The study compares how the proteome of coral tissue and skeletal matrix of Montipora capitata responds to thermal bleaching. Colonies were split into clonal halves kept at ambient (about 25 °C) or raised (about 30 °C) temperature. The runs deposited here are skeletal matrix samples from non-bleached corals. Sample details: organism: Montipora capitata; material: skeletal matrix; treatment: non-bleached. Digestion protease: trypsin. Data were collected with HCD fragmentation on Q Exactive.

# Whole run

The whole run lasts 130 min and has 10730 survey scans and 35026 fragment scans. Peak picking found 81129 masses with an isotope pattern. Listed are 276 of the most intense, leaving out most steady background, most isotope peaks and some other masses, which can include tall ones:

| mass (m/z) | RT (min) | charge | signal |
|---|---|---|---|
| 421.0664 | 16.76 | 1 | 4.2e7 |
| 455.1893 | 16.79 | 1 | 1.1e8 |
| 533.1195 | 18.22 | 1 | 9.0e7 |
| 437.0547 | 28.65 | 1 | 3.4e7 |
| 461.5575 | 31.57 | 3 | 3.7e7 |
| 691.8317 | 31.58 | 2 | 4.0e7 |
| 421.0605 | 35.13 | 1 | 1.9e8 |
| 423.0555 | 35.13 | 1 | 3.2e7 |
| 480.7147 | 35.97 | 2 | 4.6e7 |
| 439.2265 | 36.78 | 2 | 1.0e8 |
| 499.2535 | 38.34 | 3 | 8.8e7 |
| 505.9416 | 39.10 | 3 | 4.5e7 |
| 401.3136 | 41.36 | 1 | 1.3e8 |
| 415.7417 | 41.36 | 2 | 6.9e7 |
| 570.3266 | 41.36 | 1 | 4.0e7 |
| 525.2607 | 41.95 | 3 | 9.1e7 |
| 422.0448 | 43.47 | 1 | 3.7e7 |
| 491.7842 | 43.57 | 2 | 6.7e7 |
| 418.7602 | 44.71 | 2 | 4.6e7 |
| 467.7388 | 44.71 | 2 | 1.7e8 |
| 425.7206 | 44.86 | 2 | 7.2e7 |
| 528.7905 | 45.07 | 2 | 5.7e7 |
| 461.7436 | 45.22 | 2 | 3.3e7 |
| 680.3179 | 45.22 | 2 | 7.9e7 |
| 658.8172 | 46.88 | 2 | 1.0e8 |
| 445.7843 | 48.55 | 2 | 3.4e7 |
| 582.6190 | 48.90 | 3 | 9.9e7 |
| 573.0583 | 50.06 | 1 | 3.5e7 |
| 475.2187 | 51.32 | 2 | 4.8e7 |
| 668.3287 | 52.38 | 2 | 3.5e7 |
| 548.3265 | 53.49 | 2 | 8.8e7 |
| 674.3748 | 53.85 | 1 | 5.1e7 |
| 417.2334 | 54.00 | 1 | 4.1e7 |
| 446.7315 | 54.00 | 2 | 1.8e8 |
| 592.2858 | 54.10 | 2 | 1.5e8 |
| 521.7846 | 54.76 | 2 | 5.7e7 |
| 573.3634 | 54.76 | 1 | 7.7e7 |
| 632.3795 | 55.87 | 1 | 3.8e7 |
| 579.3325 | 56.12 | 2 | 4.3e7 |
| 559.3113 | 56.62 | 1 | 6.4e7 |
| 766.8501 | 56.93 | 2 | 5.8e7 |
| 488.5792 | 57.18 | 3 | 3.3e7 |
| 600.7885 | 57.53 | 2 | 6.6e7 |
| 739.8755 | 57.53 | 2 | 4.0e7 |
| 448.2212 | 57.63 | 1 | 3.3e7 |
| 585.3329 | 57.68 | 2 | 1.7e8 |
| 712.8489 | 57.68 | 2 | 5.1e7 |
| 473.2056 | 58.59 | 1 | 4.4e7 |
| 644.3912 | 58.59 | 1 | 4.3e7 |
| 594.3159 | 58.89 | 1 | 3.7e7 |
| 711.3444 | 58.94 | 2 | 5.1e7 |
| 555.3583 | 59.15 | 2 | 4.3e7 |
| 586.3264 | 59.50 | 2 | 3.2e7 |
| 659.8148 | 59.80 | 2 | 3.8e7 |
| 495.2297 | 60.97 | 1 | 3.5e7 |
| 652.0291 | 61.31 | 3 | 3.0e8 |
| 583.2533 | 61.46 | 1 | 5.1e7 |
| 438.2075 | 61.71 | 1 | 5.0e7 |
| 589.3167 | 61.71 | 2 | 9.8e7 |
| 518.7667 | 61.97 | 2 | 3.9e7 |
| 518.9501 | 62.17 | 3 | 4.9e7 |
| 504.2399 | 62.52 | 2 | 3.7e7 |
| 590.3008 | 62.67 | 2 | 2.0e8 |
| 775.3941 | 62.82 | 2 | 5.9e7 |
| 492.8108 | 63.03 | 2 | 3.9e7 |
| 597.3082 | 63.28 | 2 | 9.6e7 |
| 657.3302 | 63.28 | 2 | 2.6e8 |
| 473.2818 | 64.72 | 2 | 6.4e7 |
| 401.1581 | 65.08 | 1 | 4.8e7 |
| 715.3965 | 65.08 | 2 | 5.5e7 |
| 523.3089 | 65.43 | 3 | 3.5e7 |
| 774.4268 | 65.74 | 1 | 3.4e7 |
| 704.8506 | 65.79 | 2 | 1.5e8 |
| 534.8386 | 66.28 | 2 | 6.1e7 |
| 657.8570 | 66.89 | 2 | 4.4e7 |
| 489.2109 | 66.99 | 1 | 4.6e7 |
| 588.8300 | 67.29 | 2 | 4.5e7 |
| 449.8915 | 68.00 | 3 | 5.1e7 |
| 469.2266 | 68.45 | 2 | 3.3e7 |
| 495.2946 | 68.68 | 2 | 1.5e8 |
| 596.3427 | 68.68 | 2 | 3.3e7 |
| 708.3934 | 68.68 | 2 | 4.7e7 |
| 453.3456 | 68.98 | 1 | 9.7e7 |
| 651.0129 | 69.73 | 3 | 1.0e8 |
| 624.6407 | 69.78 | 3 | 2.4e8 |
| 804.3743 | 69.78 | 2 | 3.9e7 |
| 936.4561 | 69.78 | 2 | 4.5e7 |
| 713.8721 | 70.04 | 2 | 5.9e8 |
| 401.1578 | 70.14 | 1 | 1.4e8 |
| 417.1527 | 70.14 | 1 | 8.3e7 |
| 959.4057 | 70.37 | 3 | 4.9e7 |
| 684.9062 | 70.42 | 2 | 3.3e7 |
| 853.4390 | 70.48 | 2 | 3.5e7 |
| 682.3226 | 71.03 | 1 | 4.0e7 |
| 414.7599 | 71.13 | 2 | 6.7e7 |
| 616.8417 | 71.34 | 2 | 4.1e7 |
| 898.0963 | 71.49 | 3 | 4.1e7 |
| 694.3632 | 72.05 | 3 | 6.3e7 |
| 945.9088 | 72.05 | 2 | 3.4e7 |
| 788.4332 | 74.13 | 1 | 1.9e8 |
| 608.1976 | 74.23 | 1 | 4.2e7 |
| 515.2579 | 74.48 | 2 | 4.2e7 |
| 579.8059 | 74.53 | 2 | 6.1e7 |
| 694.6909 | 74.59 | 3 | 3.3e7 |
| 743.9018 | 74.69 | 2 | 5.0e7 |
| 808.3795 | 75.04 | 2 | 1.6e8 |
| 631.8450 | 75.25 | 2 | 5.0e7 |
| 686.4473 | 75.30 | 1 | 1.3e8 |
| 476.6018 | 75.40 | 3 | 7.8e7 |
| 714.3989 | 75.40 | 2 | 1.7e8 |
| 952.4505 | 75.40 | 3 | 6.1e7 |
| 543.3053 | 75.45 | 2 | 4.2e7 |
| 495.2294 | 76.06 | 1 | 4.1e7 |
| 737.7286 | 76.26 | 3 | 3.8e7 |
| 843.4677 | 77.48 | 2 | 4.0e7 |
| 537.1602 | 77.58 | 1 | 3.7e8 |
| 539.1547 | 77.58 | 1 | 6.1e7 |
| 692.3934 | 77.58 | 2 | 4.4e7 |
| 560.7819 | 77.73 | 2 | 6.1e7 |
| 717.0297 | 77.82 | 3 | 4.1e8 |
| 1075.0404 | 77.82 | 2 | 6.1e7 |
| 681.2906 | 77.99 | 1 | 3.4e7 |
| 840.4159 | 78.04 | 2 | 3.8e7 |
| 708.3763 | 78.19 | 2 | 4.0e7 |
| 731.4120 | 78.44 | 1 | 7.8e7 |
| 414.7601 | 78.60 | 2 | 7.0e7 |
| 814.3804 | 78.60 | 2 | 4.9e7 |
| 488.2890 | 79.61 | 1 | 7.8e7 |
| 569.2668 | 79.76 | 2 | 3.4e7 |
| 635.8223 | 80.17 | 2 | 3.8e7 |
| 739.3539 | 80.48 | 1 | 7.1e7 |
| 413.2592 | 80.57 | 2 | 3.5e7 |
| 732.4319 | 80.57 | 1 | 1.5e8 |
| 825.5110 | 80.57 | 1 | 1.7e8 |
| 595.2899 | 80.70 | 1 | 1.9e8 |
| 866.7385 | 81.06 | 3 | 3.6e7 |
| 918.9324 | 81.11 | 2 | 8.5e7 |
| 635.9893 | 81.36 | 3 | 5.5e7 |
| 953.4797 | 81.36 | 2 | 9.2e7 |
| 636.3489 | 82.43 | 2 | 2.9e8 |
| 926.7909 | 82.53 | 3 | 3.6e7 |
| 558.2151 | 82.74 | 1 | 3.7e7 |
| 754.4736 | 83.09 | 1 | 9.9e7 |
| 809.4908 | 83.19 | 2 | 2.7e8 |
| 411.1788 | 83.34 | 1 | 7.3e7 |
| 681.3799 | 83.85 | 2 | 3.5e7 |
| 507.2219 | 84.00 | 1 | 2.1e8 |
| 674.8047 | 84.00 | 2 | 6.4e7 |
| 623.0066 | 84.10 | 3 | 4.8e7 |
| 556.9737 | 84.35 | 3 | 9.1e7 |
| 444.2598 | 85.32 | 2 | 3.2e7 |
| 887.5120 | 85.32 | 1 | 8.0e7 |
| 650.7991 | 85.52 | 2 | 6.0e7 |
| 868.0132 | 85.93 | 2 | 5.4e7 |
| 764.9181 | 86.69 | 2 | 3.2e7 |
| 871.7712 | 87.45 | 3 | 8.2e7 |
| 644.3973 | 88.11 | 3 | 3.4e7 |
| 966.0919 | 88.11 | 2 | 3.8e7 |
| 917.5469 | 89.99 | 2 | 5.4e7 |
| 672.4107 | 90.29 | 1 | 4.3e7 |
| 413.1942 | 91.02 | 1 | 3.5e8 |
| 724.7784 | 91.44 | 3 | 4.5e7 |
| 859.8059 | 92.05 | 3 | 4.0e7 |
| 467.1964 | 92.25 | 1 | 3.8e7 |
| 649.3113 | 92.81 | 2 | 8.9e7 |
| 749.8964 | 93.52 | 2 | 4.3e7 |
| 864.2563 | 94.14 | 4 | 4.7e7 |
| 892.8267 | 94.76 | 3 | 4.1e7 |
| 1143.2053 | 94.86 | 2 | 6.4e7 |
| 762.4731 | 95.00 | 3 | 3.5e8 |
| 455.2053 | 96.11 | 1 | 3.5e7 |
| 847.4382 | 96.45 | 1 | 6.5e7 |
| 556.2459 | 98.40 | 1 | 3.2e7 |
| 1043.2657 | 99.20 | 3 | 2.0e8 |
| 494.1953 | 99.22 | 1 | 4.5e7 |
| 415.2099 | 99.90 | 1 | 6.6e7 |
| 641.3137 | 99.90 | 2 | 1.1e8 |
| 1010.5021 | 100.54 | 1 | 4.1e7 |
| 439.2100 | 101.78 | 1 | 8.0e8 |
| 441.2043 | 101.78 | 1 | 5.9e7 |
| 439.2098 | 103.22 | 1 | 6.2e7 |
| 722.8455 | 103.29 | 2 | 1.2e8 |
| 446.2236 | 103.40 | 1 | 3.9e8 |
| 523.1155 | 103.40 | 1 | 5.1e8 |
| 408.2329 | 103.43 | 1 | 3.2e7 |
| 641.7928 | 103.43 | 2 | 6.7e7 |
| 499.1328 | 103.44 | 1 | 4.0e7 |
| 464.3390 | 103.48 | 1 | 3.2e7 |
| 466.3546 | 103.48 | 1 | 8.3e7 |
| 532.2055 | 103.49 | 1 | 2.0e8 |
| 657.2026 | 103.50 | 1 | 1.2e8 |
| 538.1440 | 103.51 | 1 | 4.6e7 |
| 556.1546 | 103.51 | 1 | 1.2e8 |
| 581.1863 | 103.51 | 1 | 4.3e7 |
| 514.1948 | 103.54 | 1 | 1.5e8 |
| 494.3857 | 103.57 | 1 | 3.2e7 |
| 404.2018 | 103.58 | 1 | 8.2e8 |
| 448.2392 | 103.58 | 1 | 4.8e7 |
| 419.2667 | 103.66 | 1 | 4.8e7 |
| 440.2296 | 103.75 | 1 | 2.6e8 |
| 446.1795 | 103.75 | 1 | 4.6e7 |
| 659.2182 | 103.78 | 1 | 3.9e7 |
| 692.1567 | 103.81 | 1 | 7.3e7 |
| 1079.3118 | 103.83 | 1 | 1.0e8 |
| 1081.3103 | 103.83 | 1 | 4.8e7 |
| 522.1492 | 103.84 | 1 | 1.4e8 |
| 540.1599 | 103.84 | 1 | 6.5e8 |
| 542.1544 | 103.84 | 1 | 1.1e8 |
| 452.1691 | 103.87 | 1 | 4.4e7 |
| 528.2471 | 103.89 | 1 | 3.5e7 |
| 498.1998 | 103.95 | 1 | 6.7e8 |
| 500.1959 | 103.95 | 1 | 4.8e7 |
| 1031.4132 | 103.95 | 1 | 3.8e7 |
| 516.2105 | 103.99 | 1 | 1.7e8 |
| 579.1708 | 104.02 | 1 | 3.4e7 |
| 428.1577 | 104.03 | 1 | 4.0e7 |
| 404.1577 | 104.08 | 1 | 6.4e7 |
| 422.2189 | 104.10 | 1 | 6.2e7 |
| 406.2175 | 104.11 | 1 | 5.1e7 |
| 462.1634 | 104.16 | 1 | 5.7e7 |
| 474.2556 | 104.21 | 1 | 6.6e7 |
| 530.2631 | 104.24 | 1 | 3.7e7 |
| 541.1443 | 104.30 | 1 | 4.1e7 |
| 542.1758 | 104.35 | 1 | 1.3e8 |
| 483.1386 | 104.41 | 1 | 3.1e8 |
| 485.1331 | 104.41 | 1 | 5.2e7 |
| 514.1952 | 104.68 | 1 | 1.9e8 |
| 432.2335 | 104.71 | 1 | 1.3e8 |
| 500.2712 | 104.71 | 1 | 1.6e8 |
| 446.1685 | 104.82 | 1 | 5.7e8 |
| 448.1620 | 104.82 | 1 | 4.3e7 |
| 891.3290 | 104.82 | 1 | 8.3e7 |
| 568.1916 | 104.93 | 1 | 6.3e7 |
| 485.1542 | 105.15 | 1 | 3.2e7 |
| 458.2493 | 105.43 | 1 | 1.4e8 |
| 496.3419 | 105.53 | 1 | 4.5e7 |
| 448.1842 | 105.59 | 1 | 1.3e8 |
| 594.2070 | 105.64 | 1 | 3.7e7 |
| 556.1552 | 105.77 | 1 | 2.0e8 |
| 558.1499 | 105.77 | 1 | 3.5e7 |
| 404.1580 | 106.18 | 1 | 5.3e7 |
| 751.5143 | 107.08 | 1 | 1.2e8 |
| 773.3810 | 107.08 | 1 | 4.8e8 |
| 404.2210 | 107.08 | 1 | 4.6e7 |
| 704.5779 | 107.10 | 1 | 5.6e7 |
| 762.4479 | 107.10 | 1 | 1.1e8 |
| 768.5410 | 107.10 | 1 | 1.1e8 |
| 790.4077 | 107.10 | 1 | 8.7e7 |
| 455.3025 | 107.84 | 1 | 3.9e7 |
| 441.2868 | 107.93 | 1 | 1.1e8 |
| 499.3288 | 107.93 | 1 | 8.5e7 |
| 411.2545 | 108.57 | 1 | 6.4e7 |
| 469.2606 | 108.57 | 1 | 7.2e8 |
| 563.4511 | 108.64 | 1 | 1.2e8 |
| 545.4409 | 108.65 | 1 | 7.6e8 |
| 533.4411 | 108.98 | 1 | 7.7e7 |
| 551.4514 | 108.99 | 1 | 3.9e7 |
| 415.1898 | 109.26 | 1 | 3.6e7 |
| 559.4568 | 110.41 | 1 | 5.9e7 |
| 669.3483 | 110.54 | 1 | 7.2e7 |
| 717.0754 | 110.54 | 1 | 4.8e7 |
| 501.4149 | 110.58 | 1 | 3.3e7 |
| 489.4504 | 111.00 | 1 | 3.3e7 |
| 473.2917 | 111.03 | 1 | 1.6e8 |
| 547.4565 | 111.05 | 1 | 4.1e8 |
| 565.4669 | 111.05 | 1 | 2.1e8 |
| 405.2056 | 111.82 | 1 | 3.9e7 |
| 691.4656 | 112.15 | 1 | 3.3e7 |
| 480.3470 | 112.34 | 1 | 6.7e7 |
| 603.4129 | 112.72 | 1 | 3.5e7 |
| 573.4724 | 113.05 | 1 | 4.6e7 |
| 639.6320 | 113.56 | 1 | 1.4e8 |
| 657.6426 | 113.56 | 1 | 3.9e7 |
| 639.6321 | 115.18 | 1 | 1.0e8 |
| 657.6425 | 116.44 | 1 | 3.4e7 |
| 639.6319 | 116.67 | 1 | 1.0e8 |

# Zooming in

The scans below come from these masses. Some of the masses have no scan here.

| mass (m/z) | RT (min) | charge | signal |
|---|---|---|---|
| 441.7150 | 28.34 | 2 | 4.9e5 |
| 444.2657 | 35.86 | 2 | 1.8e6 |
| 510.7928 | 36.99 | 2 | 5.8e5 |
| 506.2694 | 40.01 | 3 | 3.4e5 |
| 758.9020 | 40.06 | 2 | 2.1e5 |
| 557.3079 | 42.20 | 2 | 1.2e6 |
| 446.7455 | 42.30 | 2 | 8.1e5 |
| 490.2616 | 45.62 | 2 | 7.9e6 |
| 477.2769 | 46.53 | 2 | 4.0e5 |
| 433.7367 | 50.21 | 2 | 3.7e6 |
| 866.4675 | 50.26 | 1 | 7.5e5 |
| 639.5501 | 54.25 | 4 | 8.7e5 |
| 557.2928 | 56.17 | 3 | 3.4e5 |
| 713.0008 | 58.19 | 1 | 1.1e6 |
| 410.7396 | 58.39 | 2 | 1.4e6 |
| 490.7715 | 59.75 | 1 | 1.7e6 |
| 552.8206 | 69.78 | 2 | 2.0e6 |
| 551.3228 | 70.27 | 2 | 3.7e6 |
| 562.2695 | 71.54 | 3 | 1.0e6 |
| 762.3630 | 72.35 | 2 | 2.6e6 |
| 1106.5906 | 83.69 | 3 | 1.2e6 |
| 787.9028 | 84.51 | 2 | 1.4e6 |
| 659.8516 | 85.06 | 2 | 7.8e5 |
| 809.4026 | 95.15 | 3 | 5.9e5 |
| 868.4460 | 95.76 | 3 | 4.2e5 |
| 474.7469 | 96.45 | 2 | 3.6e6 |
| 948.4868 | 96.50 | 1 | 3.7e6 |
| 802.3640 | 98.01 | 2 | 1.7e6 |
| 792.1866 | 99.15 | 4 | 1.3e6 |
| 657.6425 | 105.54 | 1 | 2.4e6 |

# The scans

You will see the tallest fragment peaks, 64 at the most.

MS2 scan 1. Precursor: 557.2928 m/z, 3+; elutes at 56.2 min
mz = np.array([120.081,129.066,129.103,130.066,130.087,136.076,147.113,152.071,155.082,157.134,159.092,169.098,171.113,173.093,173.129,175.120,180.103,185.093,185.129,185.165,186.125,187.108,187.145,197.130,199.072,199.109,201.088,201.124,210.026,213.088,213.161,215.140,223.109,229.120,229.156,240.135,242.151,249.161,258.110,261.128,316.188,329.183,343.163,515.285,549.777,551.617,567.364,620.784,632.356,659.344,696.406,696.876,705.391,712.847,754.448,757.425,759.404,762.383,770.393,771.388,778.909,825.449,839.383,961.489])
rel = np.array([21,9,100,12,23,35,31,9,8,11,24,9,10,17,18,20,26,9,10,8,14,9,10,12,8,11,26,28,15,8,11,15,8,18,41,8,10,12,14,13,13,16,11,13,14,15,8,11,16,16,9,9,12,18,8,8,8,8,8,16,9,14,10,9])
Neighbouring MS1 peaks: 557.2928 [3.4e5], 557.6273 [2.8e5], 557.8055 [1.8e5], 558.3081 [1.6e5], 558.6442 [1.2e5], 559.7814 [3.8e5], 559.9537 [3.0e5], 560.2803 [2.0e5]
Rank 1: KSLTNDWEEHLAVK
Reliability: confident
Fragment matches: y1 (147.113), y5 (567.364), y6 (696.406), y7 (825.449), y13^2 (771.388), b6 (659.344), b10^2 (620.784), b12^2 (712.847), b13^2 (762.383), y1-H2O (129.103), y1-NH3 (130.087), y2-NH3 (229.156), b2-NH3 (199.109), precursor-NH3^3 (551.617), int(LTN) (329.183), imm. W (159.092)

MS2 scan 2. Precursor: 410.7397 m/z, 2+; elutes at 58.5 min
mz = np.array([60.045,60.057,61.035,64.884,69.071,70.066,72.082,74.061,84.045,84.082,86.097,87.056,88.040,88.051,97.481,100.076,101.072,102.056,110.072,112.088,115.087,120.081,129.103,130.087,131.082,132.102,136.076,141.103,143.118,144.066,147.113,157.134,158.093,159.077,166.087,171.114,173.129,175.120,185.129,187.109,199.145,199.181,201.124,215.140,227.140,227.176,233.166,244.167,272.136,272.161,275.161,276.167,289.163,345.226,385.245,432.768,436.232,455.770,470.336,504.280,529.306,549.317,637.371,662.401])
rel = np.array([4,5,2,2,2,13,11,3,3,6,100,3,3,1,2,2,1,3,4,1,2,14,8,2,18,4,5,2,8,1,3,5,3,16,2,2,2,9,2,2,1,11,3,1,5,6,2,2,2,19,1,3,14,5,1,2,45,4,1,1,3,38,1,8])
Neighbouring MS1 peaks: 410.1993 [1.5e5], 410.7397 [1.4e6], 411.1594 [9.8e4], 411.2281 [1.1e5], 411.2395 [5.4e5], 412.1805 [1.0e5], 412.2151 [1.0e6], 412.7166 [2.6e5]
Rank 1: SAIIFGGR
Reliability: confident
Fragment matches: y1 (175.120), y3 (289.163), y4 (436.232), y5 (549.317), y5^2 (275.161), y6 (662.401), b2 (159.077), b3 (272.161), b4 (385.245), y1-NH3 (158.093), y3-NH3 (272.136), a1 (60.045), a2 (131.082), a3 (244.167), int(AI-CO) (157.134), int(AI) (185.129), int(II-CO) (199.181), int(II) (227.176), imm. L/I (86.097), imm. R-NH3 (112.088), imm. F (120.081)

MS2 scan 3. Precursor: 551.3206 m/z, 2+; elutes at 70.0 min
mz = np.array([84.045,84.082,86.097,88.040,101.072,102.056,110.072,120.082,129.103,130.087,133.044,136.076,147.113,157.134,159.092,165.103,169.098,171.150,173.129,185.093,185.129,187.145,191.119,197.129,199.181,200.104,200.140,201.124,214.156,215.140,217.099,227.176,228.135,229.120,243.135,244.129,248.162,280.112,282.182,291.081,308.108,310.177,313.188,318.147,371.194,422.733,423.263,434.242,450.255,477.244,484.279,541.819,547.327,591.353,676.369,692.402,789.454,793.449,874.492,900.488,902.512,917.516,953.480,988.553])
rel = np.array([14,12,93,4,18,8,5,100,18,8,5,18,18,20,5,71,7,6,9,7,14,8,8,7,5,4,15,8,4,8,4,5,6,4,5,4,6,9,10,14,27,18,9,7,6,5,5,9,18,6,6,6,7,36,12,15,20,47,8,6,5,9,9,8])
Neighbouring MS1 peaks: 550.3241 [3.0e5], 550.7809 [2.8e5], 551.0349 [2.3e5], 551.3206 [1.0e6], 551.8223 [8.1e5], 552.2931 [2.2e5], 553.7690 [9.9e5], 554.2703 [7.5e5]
Rank 1: LAQIELWTK
Reliability: confident
Fragment matches: y1 (147.113), y2 (248.162), y3 (434.242), y4 (547.327), y5 (676.369), y6 (789.454), y7 (917.516), y8 (988.553), b2 (185.129), b3 (313.188), y1-H2O (129.103), y1-NH3 (130.087), y7-NH3 (900.488), y7-H2O^2 (450.255), a2 (157.134), int(QIE) (371.194), int(QIEL) (484.279), imm. E-H2O (84.045), imm. K-NH3 (84.082), imm. L/I (86.097), imm. Q (101.072), imm. E (102.056), imm. W (159.092)

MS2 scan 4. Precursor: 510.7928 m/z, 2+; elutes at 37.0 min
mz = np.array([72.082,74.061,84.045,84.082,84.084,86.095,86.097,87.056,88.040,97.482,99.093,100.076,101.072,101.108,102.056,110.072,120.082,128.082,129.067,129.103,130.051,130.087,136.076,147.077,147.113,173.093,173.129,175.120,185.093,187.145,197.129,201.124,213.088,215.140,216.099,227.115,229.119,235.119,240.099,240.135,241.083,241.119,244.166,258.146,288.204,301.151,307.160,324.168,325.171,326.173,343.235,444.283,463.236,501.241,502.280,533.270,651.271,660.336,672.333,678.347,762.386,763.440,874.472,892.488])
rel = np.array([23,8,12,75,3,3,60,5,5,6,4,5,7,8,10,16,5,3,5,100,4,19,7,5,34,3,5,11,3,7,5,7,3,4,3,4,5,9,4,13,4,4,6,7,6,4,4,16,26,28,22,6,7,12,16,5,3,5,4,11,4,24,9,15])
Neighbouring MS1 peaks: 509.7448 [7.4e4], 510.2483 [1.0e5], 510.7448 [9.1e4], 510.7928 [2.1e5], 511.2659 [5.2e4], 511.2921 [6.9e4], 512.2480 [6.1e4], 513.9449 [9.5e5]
Rank 1: KEGYVTPVK
Reliability: confident
Fragment matches: y1 (147.113), y3 (343.235), y4 (444.283), y7 (763.440), y8 (892.488), b2 (258.146), b6 (678.347), b8 (874.472), y1-H2O (129.103), y1-NH3 (130.087), b2-H2O (240.135), b2-NH3 (241.119), b6-H2O (660.336), a1 (101.108), precursor-NH3^2 (502.280), imm. V (72.082), imm. T (74.061), imm. E-H2O (84.045), imm. K-NH3 (84.082), imm. E (102.056), imm. Y (136.076)

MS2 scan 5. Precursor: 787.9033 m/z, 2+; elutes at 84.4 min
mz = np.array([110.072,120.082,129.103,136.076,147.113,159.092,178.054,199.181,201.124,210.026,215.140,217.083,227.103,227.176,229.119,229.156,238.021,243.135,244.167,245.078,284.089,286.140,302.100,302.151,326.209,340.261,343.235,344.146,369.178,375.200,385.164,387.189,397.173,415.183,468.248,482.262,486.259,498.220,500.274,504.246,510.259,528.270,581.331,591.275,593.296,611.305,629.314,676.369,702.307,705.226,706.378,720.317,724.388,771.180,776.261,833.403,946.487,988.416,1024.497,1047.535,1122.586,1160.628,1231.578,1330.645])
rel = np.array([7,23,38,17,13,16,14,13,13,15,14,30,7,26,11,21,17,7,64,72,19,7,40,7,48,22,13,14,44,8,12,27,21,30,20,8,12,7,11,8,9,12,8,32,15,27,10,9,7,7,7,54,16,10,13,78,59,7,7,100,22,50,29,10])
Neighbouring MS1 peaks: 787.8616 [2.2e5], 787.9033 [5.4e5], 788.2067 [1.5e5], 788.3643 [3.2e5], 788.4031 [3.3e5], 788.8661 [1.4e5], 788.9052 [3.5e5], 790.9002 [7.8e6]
Rank 1: EGDILTLLESEREA
Reliability: confident
Fragment matches: y3 (375.200), y4 (504.246), y5 (591.275), y6 (720.317), y7 (833.403), y8 (946.487), y9 (1047.535), y10 (1160.628), b3 (302.100), b4 (415.183), b5 (528.270), b6 (629.314), y6-H2O (702.307), b3-H2O (284.089), b4-H2O (397.173), b5-H2O (510.259), b6-H2O (611.305), b7-H2O (724.388), a4 (387.189), a5 (500.274), int(IL-CO) (199.181), int(DI-CO) (201.124), int(LT) (215.140), int(ES) (217.083), int(IL) (227.176), int(DI) (229.119), int(LE) (243.135), int(GDI) (286.140)

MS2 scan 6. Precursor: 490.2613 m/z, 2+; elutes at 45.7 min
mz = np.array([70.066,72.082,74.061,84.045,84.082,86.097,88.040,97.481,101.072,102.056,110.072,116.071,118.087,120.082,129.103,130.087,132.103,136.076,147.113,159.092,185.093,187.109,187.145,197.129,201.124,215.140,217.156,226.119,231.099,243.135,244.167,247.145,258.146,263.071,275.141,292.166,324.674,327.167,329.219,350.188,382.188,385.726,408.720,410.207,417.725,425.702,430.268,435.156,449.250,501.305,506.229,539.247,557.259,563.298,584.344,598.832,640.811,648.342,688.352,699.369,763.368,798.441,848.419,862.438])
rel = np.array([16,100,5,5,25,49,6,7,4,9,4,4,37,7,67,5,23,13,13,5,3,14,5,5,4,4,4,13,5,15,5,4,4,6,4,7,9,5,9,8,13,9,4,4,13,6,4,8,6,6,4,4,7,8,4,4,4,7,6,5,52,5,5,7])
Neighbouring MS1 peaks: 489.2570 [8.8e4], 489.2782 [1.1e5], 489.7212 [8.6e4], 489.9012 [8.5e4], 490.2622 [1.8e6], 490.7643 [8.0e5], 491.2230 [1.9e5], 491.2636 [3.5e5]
Rank 1: KTVTAM[Oxidation]DVV
Reliability: confident
Fragment matches: y1 (118.087), y2 (217.156), b3 (329.219), b4 (430.268), b5 (501.305), b6 (648.342), b6^2 (324.674), b7 (763.368), b7^2 (382.188), b8 (862.438), b6-CH4SO (584.344), b7-CH4SO (699.369), b8-CH4SO (798.441), int(TAM[Oxidation]D) (435.156), imm. V (72.082), imm. T (74.061), imm. K-NH3 (84.082), imm. D (88.040)

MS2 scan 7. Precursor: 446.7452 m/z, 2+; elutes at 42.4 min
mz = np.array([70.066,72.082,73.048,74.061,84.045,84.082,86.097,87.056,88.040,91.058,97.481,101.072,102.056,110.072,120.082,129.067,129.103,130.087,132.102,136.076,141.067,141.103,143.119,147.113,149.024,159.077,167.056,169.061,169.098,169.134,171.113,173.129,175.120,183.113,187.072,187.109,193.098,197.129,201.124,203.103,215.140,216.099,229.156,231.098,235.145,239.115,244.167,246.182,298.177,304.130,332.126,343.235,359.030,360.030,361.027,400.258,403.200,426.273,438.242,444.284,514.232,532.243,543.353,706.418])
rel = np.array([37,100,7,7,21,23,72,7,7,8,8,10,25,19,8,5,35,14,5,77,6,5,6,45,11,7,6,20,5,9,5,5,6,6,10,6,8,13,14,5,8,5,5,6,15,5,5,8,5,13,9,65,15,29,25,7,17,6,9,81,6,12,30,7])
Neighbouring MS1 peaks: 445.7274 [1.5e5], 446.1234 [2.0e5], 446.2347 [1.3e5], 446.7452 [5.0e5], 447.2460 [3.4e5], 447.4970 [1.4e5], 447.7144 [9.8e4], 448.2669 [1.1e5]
Relative to scan 4, this peptide measures about 128.10 Da lighter. Recurring here: scan 4's y1, y3 and y4.
Rank 1: EGYVTPVK
Reliability: confident
Fragment matches: y1 (147.113), y2 (246.182), y3 (343.235), y4 (444.284), y5 (543.353), y6 (706.418), b2 (187.072), y1-H2O (129.103), y1-NH3 (130.087), y2-NH3 (229.156), y4-H2O (426.273), b2-H2O (169.061), b3-H2O (332.126), b5-H2O (532.243), a1 (102.056), a2 (159.077), int(PV-CO) (169.134), int(VT-CO) (173.129), int(VT-H2O) (183.113), int(PV) (197.129), int(VT) (201.124), int(VTP) (298.177), imm. P (70.066), imm. V (72.082), imm. T (74.061), imm. E-H2O (84.045), imm. K-NH3 (84.082), imm. Y (136.076)

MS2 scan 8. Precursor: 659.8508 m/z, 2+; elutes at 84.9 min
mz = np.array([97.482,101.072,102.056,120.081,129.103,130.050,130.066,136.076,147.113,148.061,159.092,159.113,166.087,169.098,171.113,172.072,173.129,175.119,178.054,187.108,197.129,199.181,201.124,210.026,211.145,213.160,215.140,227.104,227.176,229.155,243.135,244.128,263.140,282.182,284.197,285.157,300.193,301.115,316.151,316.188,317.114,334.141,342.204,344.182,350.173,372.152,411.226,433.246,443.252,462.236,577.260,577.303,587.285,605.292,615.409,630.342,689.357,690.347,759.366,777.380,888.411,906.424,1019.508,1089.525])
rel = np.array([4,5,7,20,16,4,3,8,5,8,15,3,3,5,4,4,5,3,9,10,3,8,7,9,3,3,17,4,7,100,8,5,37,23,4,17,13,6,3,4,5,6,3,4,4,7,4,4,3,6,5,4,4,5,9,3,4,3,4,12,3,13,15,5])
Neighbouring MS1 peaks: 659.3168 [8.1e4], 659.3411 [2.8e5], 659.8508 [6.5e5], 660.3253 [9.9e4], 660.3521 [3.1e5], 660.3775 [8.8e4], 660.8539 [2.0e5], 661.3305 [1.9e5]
Rank 1: VSILESLDKWE
Reliability: confident
Fragment matches: y1 (148.061), y2 (334.141), y3 (462.236), y4 (577.260), y5 (690.347), y6 (777.380), y7 (906.424), y8 (1019.508), b2 (187.108), b3 (300.193), y1-H2O (130.050), y6-H2O (759.366), y7-H2O (888.411), b2-H2O (169.098), b3-H2O (282.182), a2 (159.113), int(SLD) (316.151), int(SILE) (443.252), imm. E (102.056), imm. W (159.092)

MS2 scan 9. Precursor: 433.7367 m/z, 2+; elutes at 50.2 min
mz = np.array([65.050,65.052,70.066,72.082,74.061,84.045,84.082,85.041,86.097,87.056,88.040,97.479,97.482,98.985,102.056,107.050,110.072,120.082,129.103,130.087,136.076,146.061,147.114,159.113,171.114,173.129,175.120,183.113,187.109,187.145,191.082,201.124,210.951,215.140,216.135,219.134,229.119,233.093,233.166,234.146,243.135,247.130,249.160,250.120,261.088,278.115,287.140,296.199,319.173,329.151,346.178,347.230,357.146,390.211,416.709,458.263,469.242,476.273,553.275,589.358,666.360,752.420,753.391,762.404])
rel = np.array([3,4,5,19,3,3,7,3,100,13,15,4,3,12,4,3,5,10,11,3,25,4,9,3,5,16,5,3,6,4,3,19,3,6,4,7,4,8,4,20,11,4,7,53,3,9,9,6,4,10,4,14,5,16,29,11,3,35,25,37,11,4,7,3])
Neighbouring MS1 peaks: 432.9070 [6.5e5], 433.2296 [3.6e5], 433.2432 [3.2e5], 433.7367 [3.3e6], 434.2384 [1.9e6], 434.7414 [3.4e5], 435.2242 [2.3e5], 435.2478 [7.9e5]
Rank 1: NYLELSK
Reliability: confident
Fragment matches: y1 (147.114), y2 (234.146), y3 (347.230), y4 (476.273), y5 (589.358), y6 (752.420), b2 (278.115), y1-H2O (129.103), y1-NH3 (130.087), y2-H2O (216.135), y4-H2O (458.263), b2-NH3 (261.088), a1 (87.056), a2 (250.120), int(LS-CO) (173.129), int(LS-H2O) (183.113), int(LS) (201.124), int(LE-CO) (215.140), int(LE) (243.135), imm. E-H2O (84.045), imm. K-NH3 (84.082), imm. L/I (86.097), imm. E (102.056), imm. Y (136.076)

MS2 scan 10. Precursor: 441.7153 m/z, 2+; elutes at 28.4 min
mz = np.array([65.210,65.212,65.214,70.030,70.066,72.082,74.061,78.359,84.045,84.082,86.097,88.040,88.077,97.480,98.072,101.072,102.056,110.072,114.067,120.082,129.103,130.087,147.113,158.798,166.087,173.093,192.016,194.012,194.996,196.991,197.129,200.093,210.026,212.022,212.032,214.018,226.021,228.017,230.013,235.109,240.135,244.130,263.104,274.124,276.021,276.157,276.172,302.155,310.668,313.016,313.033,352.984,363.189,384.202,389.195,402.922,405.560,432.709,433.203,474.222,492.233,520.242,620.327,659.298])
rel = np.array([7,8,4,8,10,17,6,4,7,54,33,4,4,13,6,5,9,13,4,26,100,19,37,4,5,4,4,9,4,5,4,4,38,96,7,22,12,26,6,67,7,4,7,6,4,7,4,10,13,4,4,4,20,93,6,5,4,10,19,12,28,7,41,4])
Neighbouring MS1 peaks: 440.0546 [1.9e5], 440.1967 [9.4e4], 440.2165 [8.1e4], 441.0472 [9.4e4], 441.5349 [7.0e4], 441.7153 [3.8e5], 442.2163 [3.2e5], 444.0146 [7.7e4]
Rank 1: FDKESEK
Reliability: probable
Fragment matches: y1 (147.113), y2 (276.157), y3 (363.189), y4 (492.233), y5 (620.327), y5^2 (310.668), b2 (263.104), b4 (520.242), y1-H2O (129.103), y1-NH3 (130.087), y4-H2O (474.222), y5-NH3^2 (302.155), a2 (235.109), precursor-H2O^2 (432.709), precursor-NH3^2 (433.203), imm. E-H2O (84.045), imm. K-NH3 (84.082), imm. D (88.040), imm. E (102.056), imm. F (120.082)

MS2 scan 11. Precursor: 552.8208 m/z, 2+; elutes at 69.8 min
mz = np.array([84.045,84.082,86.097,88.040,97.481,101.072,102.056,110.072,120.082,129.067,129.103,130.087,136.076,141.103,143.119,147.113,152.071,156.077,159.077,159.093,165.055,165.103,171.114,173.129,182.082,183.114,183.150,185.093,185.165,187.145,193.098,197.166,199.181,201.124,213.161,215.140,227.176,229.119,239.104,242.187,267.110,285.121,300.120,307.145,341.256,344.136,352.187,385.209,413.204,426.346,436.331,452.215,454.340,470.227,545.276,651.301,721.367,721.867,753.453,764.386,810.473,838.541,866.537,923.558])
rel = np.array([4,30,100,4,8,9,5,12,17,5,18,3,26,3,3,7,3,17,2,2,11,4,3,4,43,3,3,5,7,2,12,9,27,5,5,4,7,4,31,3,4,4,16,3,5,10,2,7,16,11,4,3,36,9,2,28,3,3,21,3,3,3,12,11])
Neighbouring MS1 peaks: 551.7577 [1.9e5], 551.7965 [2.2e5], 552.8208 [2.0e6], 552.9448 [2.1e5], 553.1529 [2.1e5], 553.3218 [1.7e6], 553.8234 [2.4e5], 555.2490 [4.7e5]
Rank 1: KLVVPSELGY
Reliability: confident
Fragment matches: y1 (182.082), y2 (239.104), y3 (352.187), y7 (764.386), b2 (242.187), b3 (341.256), b7 (753.453), b8 (866.537), b9 (923.558), a8 (838.541), int(VPSE) (413.204), imm. E-H2O (84.045), imm. K-NH3 (84.082), imm. L/I (86.097), imm. E (102.056), imm. Y (136.076)

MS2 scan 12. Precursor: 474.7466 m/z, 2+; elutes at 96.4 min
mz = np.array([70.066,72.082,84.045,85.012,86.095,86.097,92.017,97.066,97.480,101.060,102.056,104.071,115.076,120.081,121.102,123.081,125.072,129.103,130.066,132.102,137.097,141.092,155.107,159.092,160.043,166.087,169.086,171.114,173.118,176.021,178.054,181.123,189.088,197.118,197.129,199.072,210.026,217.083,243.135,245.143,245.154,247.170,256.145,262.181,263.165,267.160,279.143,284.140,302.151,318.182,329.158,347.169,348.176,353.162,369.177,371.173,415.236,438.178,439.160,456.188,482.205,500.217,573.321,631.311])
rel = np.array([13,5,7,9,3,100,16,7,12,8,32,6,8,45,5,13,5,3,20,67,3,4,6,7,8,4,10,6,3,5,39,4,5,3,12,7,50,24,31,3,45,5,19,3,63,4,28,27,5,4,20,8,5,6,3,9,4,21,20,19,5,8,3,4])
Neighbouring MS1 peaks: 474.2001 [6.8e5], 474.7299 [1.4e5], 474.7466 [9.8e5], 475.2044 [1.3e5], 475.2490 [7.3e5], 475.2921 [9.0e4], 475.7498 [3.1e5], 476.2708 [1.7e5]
Rank 1: IGFPWSEI
Reliability: probable
Fragment matches: y1 (132.102), y3 (348.176), y5 (631.311), b2 (171.114), b3 (318.182), b4 (415.236), y2-H2O (243.135), int(GFP) (302.151), int(PWS-H2O) (353.162), int(PWS) (371.173), int(PWSE) (500.217), imm. P (70.066), imm. E-H2O (84.045), imm. L/I (86.097), imm. E (102.056), imm. F (120.081), imm. W (159.092)

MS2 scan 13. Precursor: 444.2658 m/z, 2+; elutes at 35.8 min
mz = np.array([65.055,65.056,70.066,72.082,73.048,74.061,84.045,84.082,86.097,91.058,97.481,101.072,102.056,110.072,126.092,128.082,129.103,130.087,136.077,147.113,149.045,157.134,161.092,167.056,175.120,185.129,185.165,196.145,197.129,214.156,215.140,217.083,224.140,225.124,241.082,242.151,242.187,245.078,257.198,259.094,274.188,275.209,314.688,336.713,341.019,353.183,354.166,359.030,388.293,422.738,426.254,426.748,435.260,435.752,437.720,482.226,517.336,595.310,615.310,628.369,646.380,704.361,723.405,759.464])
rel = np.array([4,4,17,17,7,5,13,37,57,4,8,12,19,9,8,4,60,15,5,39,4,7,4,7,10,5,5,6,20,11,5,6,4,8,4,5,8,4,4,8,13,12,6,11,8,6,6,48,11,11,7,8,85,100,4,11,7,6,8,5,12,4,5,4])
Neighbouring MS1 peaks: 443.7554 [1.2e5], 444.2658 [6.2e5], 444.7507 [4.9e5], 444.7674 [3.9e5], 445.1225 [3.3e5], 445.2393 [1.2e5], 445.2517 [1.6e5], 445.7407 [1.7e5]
Rank 1: QLEEIKK
Reliability: probable
Fragment matches: y1 (147.113), y2 (275.209), y3 (388.293), y4 (517.336), y5 (646.380), y6 (759.464), b2 (242.151), y1-H2O (129.103), y1-NH3 (130.087), y2-H2O (257.198), y5-H2O (628.369), y5-H2O^2 (314.688), b2-H2O (224.140), b2-NH3 (225.124), b3-H2O (353.183), b3-NH3 (354.166), b4-H2O (482.226), b5-H2O (595.310), b6-H2O (723.405), a1 (101.072), a2 (214.156), precursor-H2O^2 (435.260), precursor-NH3^2 (435.752), int(EE-H2O) (241.082), int(IK) (242.187), int(EE) (259.094), imm. E-H2O (84.045), imm. K-NH3 (84.082), imm. L/I (86.097), imm. E (102.056)

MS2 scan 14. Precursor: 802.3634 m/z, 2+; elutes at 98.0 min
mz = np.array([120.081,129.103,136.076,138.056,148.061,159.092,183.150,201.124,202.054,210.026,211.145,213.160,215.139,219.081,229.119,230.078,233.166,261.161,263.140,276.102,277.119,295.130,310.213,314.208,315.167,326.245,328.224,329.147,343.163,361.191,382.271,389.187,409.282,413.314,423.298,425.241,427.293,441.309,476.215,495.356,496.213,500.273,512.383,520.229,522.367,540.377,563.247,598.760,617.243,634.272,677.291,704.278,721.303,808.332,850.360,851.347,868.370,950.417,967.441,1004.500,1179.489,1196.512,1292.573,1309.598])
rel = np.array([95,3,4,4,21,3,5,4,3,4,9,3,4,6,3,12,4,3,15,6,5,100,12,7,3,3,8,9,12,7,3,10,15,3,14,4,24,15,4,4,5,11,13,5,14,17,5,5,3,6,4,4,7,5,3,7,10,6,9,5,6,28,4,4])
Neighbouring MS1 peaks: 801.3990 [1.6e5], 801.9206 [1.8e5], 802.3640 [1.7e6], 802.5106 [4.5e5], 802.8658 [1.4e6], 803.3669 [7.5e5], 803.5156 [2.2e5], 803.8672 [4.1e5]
Rank 1: AM[Oxidation]GIMNSFVNDIFE
Reliability: confident
Fragment matches: y1 (148.061), y2 (295.130), b2 (219.081), b3 (276.102), b4 (389.187), b5 (520.229), b6 (634.272), b7 (721.303), b8 (868.370), b9 (967.441), b11 (1196.512), b12 (1309.598), y2-H2O (277.119), b6-NH3 (617.243), b7-NH3 (704.278), b8-H2O (850.360), b8-NH3 (851.347), b9-NH3 (950.417), b11-NH3 (1179.489), b12-NH3 (1292.573), a4 (361.191), int(DI-CO) (201.124), int(DI) (229.119), int(ND) (230.078), int(IF-CO) (233.166), int(IF) (261.161), int(VND) (329.147), int(NDI) (343.163), int(FVND) (476.215), imm. F (120.081)

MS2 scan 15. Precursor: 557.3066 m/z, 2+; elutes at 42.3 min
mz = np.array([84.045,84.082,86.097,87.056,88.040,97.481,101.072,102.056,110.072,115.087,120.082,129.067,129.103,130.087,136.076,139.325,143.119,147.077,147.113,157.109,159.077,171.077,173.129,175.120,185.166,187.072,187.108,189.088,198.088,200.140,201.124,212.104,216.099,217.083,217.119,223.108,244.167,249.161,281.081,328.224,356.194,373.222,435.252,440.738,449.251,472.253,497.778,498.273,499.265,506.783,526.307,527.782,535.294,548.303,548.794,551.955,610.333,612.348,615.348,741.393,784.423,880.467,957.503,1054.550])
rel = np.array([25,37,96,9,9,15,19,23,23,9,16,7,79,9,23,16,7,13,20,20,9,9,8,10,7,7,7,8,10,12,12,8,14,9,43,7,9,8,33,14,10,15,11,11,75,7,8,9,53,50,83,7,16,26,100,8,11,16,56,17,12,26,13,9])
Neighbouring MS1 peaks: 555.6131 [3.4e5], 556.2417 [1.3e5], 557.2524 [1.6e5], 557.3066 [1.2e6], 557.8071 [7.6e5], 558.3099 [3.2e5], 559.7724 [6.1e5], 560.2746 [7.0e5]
Rank 1: RNLDIERPT
Reliability: confident
Fragment matches: y2 (217.119), y3 (373.222), y5 (615.348), y8 (957.503), b4 (499.265), b5 (612.348), b6 (741.393), b7^2 (449.251), b8^2 (497.778), y1-H2O (102.056), y3-NH3 (356.194), b7-NH3 (880.467), b7-NH3^2 (440.738), precursor-H2O^2 (548.303), precursor-NH3^2 (548.794), imm. E-H2O (84.045), imm. L/I (86.097), imm. N (87.056), imm. D (88.040)

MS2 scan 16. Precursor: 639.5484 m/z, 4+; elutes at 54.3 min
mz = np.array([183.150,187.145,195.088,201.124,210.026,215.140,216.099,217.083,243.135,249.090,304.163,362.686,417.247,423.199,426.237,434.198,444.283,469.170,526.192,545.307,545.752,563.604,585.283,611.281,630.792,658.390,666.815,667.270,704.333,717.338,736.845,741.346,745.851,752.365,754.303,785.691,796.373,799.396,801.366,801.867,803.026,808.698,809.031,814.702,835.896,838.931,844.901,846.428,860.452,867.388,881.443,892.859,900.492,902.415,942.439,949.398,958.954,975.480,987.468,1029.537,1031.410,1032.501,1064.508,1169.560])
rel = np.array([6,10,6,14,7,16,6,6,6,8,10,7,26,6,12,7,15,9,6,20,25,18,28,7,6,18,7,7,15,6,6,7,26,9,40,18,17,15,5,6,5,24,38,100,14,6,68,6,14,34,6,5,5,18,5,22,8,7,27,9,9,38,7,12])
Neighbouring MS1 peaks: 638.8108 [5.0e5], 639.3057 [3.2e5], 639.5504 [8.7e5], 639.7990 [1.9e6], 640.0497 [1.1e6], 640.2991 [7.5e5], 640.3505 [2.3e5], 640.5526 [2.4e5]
Rank 1: ISDEHGIDPTGTYHGDSDLQLER
Reliability: confident
Fragment matches: y2 (304.163), y3 (417.247), y4 (545.307), y5 (658.390), y7 (860.452), y8 (975.480), y9 (1032.501), y10 (1169.560), y10^2 (585.283), y11^2 (666.815), y12^2 (717.338), y13^2 (745.851), y14^2 (796.373), y15^2 (844.901), y15^3 (563.604), y16^2 (902.415), y17^2 (958.954), y18^2 (987.468), y19^3 (704.333), y21^3 (785.691), y22^3 (814.702), y22^4 (611.281), b2 (201.124), b7 (752.365), b8 (867.388), b8^2 (434.198), b18^2 (949.398), y13-H2O^2 (736.845), y15-H2O^2 (835.896), int(HG) (195.088), int(LE-CO) (215.140), int(LE) (243.135), int(HGID) (423.199), int(SDEH) (469.170)

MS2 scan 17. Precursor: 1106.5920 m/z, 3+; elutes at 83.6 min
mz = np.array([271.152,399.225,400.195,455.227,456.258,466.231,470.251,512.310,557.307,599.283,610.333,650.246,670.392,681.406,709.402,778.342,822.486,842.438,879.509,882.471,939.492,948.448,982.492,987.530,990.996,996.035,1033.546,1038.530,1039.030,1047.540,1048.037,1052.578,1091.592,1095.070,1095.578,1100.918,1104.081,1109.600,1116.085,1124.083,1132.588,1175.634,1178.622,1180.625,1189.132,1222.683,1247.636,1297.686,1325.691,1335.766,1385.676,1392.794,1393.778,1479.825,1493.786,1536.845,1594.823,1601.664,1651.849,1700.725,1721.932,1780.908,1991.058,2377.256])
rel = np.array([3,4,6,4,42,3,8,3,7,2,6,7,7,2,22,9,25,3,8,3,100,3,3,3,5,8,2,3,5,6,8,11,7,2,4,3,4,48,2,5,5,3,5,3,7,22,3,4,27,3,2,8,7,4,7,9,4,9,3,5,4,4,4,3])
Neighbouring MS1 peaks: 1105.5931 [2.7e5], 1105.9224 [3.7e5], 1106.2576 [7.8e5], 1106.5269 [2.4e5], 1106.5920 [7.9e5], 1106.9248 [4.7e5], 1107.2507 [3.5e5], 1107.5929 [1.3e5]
Rank 1: WVLVM[Oxidation]IALGVSGSVLVMTFWPAVREDNRR
Reliability: unlikely
Lower-ranked matches: LVPGAGATEIELAKQITTFGEATPGLEQYAIK as its M+1 isotope [unlikely]
Fragment matches, taking the likeliest candidate: y17^2 (1038.530), y9-NH3 (1095.578), precursor-NH3^3 (1100.918), y17^2+i (1039.030)

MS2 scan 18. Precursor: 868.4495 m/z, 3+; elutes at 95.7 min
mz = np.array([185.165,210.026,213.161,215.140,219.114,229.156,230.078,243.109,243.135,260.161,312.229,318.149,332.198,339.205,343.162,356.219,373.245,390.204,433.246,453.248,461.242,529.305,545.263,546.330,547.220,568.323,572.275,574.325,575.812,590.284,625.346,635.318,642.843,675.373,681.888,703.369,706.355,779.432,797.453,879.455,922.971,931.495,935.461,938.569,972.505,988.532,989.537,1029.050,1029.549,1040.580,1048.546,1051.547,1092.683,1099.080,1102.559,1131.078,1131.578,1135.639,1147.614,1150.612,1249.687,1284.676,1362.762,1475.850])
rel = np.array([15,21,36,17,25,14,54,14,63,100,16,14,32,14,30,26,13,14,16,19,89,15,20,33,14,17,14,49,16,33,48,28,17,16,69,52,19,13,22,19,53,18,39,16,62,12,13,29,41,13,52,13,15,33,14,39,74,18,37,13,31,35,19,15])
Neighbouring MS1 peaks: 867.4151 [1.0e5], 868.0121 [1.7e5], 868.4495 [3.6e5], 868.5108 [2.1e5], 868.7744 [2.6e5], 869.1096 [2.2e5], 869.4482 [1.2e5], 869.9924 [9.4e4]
Rank 1: DLLELQSLSAAVESTGQAKAEAQSR as its M+1 isotope
Reliability: unlikely
Lower-ranked matches: DLLELQSLSAAVESTGQ[Deamidated]AKAEAQSR [unlikely]; DLLELQ[Deamidated]SLSAAVESTGQAKAEAQSR [unlikely]
Fragment matches, taking the likeliest candidate: y3 (390.204), y4 (461.242), y5 (590.284), y9 (988.532), y22^2 (1131.078), y5-H2O (572.275), y9+i (989.537), y22^2+i (1131.578)

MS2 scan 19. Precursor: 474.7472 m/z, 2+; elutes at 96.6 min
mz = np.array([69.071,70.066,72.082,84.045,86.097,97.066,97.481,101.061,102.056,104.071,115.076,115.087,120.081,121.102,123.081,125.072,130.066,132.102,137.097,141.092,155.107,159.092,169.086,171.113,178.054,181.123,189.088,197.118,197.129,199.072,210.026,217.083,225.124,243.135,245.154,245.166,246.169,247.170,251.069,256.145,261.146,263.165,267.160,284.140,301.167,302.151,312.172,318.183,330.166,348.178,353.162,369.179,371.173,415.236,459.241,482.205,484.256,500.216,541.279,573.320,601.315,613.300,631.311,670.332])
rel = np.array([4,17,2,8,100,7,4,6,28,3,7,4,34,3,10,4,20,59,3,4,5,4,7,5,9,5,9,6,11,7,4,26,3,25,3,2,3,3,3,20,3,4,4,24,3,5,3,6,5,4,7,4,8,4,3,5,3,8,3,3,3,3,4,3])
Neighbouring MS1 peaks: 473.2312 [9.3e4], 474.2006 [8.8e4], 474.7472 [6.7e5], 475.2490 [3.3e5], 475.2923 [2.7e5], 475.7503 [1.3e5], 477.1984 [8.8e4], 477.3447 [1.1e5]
Same precursor as scan 12 and at about the same time. The peaks in common include scan 12's b2, b3, b4, y1, y3 and y5.
Rank 1: IGFPWSEI
Reliability: confident
Fragment matches: y1 (132.102), y2 (261.146), y3 (348.178), y5 (631.311), b2 (171.113), b3 (318.183), b4 (415.236), b5 (601.315), y2-H2O (243.135), y3-H2O (330.166), y5-H2O (613.300), b6-H2O (670.332), a5 (573.320), int(SE-CO) (189.088), int(SE-H2O) (199.072), int(SE) (217.083), int(PW-CO) (256.145), int(PW) (284.140), int(GFP) (302.151), int(PWS-H2O) (353.162), int(PWS) (371.173), int(PWSE) (500.216), imm. P (70.066), imm. E-H2O (84.045), imm. L/I (86.097), imm. E (102.056), imm. F (120.081), imm. W (159.092)

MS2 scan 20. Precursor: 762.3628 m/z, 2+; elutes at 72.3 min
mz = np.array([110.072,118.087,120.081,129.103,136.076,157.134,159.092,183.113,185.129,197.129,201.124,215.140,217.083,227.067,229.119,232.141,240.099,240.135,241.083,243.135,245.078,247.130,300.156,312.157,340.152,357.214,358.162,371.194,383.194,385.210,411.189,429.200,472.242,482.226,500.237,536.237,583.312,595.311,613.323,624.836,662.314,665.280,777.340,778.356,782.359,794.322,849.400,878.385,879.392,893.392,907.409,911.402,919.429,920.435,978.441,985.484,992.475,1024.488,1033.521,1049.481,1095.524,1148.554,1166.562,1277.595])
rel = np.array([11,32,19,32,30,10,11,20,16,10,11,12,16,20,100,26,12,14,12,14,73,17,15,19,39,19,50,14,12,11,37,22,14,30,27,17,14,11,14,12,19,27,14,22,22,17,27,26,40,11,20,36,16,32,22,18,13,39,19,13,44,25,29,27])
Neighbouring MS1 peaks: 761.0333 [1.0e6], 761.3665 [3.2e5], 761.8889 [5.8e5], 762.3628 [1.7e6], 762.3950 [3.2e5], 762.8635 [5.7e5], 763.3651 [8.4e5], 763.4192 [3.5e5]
Rank 1: EDLAALEKDYEEV
Reliability: confident
Fragment matches: y1 (118.087), y2 (247.130), y6 (782.359), y7 (911.402), y8 (1024.488), y9 (1095.524), y10 (1166.562), b2 (245.078), b3 (358.162), b4 (429.200), b5 (500.237), b6 (613.323), b9 (985.484), b10 (1148.554), b11 (1277.595), y2-H2O (229.119), y7-H2O (893.392), b2-H2O (227.067), b3-H2O (340.152), b4-H2O (411.189), b5-H2O (482.226), b6-H2O (595.311), a2 (217.083), a5 (472.242), int(LA-CO) (157.134), int(LA) (185.129), int(LE-CO) (215.140), int(LE) (243.135), int(DLA) (300.156), int(DLAA) (371.194), int(AALE) (385.210), int(EKDY) (536.237), imm. Y (136.076)

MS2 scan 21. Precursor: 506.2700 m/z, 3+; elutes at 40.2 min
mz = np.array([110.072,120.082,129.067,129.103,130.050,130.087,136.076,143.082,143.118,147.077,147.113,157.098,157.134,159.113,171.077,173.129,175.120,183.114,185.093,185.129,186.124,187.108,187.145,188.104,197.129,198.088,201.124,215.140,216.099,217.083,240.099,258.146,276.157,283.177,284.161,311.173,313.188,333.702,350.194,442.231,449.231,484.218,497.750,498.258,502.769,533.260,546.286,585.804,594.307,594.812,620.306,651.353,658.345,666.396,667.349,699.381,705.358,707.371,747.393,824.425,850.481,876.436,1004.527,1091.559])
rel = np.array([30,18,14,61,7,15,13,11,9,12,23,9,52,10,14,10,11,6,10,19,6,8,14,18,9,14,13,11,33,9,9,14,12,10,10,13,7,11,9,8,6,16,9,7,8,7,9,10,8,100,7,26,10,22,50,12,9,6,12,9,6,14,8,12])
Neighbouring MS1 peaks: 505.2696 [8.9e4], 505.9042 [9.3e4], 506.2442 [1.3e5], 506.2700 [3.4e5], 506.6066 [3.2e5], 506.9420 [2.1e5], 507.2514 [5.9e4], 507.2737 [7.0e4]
Rank 1: NTLPSKETIEQEK
Reliability: confident
Fragment matches: y1 (147.113), y2 (276.157), y4 (533.260), y6 (747.393), y7 (876.436), y8 (1004.527), y8^2 (502.769), y9 (1091.559), y9^2 (546.286), y10^2 (594.812), y11^2 (651.353), b2 (216.099), y1-H2O (129.103), y1-NH3 (130.087), y2-H2O (258.146), y10-H2O^2 (585.804), b2-H2O (198.088), b3-H2O (311.173), a2 (188.104), int(PSK) (313.188), int(PSKE) (442.231)

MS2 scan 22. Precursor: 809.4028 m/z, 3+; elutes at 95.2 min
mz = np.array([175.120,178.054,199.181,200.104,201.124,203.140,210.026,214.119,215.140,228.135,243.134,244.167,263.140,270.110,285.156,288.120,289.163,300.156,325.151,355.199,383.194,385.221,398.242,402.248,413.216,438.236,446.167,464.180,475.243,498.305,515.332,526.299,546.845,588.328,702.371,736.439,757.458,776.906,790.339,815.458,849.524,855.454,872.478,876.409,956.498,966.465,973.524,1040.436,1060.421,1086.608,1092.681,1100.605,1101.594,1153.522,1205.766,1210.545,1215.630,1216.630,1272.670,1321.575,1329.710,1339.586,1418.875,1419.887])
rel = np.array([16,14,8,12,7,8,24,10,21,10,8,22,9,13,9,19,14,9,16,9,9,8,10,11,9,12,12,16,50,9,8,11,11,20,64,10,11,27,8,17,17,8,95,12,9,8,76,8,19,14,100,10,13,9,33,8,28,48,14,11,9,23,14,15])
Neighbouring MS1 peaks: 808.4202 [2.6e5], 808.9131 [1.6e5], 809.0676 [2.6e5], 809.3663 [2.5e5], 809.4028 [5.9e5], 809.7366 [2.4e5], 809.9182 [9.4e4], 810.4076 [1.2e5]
Rank 1: TTYIQQTTSEGETPRAGTSSPGR as its M+1 isotope
Reliability: unlikely
Lower-ranked matches: AMFSGRMEVLTDSEGWILIDR [unlikely]
Fragment matches, taking the likeliest candidate: y1 (175.120), b10 (1153.522), b11 (1210.545), b12 (1339.586), y4-NH3^2 (200.104), b12-H2O (1321.575)

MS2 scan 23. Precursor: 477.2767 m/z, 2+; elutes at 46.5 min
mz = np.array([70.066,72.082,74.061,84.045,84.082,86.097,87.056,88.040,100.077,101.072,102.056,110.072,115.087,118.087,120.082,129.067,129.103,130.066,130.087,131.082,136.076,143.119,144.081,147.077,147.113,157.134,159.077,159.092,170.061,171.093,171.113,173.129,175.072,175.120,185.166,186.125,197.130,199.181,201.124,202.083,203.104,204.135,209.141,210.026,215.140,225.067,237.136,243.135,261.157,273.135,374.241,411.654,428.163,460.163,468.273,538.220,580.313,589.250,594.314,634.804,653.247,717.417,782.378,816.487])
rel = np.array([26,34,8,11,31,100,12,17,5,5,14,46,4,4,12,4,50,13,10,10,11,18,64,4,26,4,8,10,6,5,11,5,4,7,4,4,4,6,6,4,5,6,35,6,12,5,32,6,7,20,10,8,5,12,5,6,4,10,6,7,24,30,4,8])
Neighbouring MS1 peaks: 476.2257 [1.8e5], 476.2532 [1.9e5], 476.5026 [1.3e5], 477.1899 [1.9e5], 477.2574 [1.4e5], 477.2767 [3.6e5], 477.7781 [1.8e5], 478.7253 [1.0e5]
Rank 1: HVTLELGGK
Reliability: confident
Fragment matches: y1 (147.113), y2 (204.135), y3 (261.157), y4 (374.241), y7 (717.417), y8 (816.487), b2 (237.136), b5 (580.313), y1-H2O (129.103), y1-NH3 (130.087), y2-H2O (186.125), a2 (209.141), precursor-H2O^2 (468.273), imm. V (72.082), imm. T (74.061), imm. E-H2O (84.045), imm. K-NH3 (84.082), imm. L/I (86.097), imm. E (102.056), imm. H (110.072)

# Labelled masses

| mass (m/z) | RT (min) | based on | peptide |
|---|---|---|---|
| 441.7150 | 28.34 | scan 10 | FDKESEK |
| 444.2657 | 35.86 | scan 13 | QLEEIKK |
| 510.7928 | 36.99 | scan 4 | KEGYVTPVK |
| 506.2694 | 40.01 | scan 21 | NTLPSKETIEQEK |
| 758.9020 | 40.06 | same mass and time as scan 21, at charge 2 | NTLPSKETIEQEK |
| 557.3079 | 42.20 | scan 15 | RNLDIERPT |
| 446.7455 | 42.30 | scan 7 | EGYVTPVK |
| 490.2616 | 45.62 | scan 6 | KTVTAM[Oxidation]DVV |
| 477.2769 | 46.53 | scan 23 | HVTLELGGK |
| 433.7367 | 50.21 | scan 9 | NYLELSK |
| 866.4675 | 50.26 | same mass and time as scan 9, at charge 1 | NYLELSK |
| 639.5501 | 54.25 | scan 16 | ISDEHGIDPTGTYHGDSDLQLER |
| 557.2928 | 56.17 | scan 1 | KSLTNDWEEHLAVK |
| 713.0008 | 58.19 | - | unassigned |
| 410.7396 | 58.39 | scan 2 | SAIIFGGR |
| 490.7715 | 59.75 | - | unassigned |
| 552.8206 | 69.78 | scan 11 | KLVVPSELGY |
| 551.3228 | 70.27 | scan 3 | LAQIELWTK |
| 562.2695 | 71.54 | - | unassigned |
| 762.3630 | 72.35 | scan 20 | EDLAALEKDYEEV |
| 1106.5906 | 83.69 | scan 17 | WVLVM[Oxidation]IALGVSGSVLVMTFWPAVREDNRR (only a guess) |
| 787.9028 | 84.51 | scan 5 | EGDILTLLESEREA |
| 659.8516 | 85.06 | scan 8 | VSILESLDKWE |
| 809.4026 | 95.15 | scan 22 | TTYIQQTTSEGETPRAGTSSPGR as its M+1 isotope (only a guess) |
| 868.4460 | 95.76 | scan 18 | DLLELQSLSAAVESTGQAKAEAQSR as its M+1 isotope (only a guess) |
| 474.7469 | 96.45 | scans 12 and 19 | IGFPWSEI |
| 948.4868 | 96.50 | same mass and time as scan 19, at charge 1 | IGFPWSEI |
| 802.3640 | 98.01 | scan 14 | AM[Oxidation]GIMNSFVNDIFE |
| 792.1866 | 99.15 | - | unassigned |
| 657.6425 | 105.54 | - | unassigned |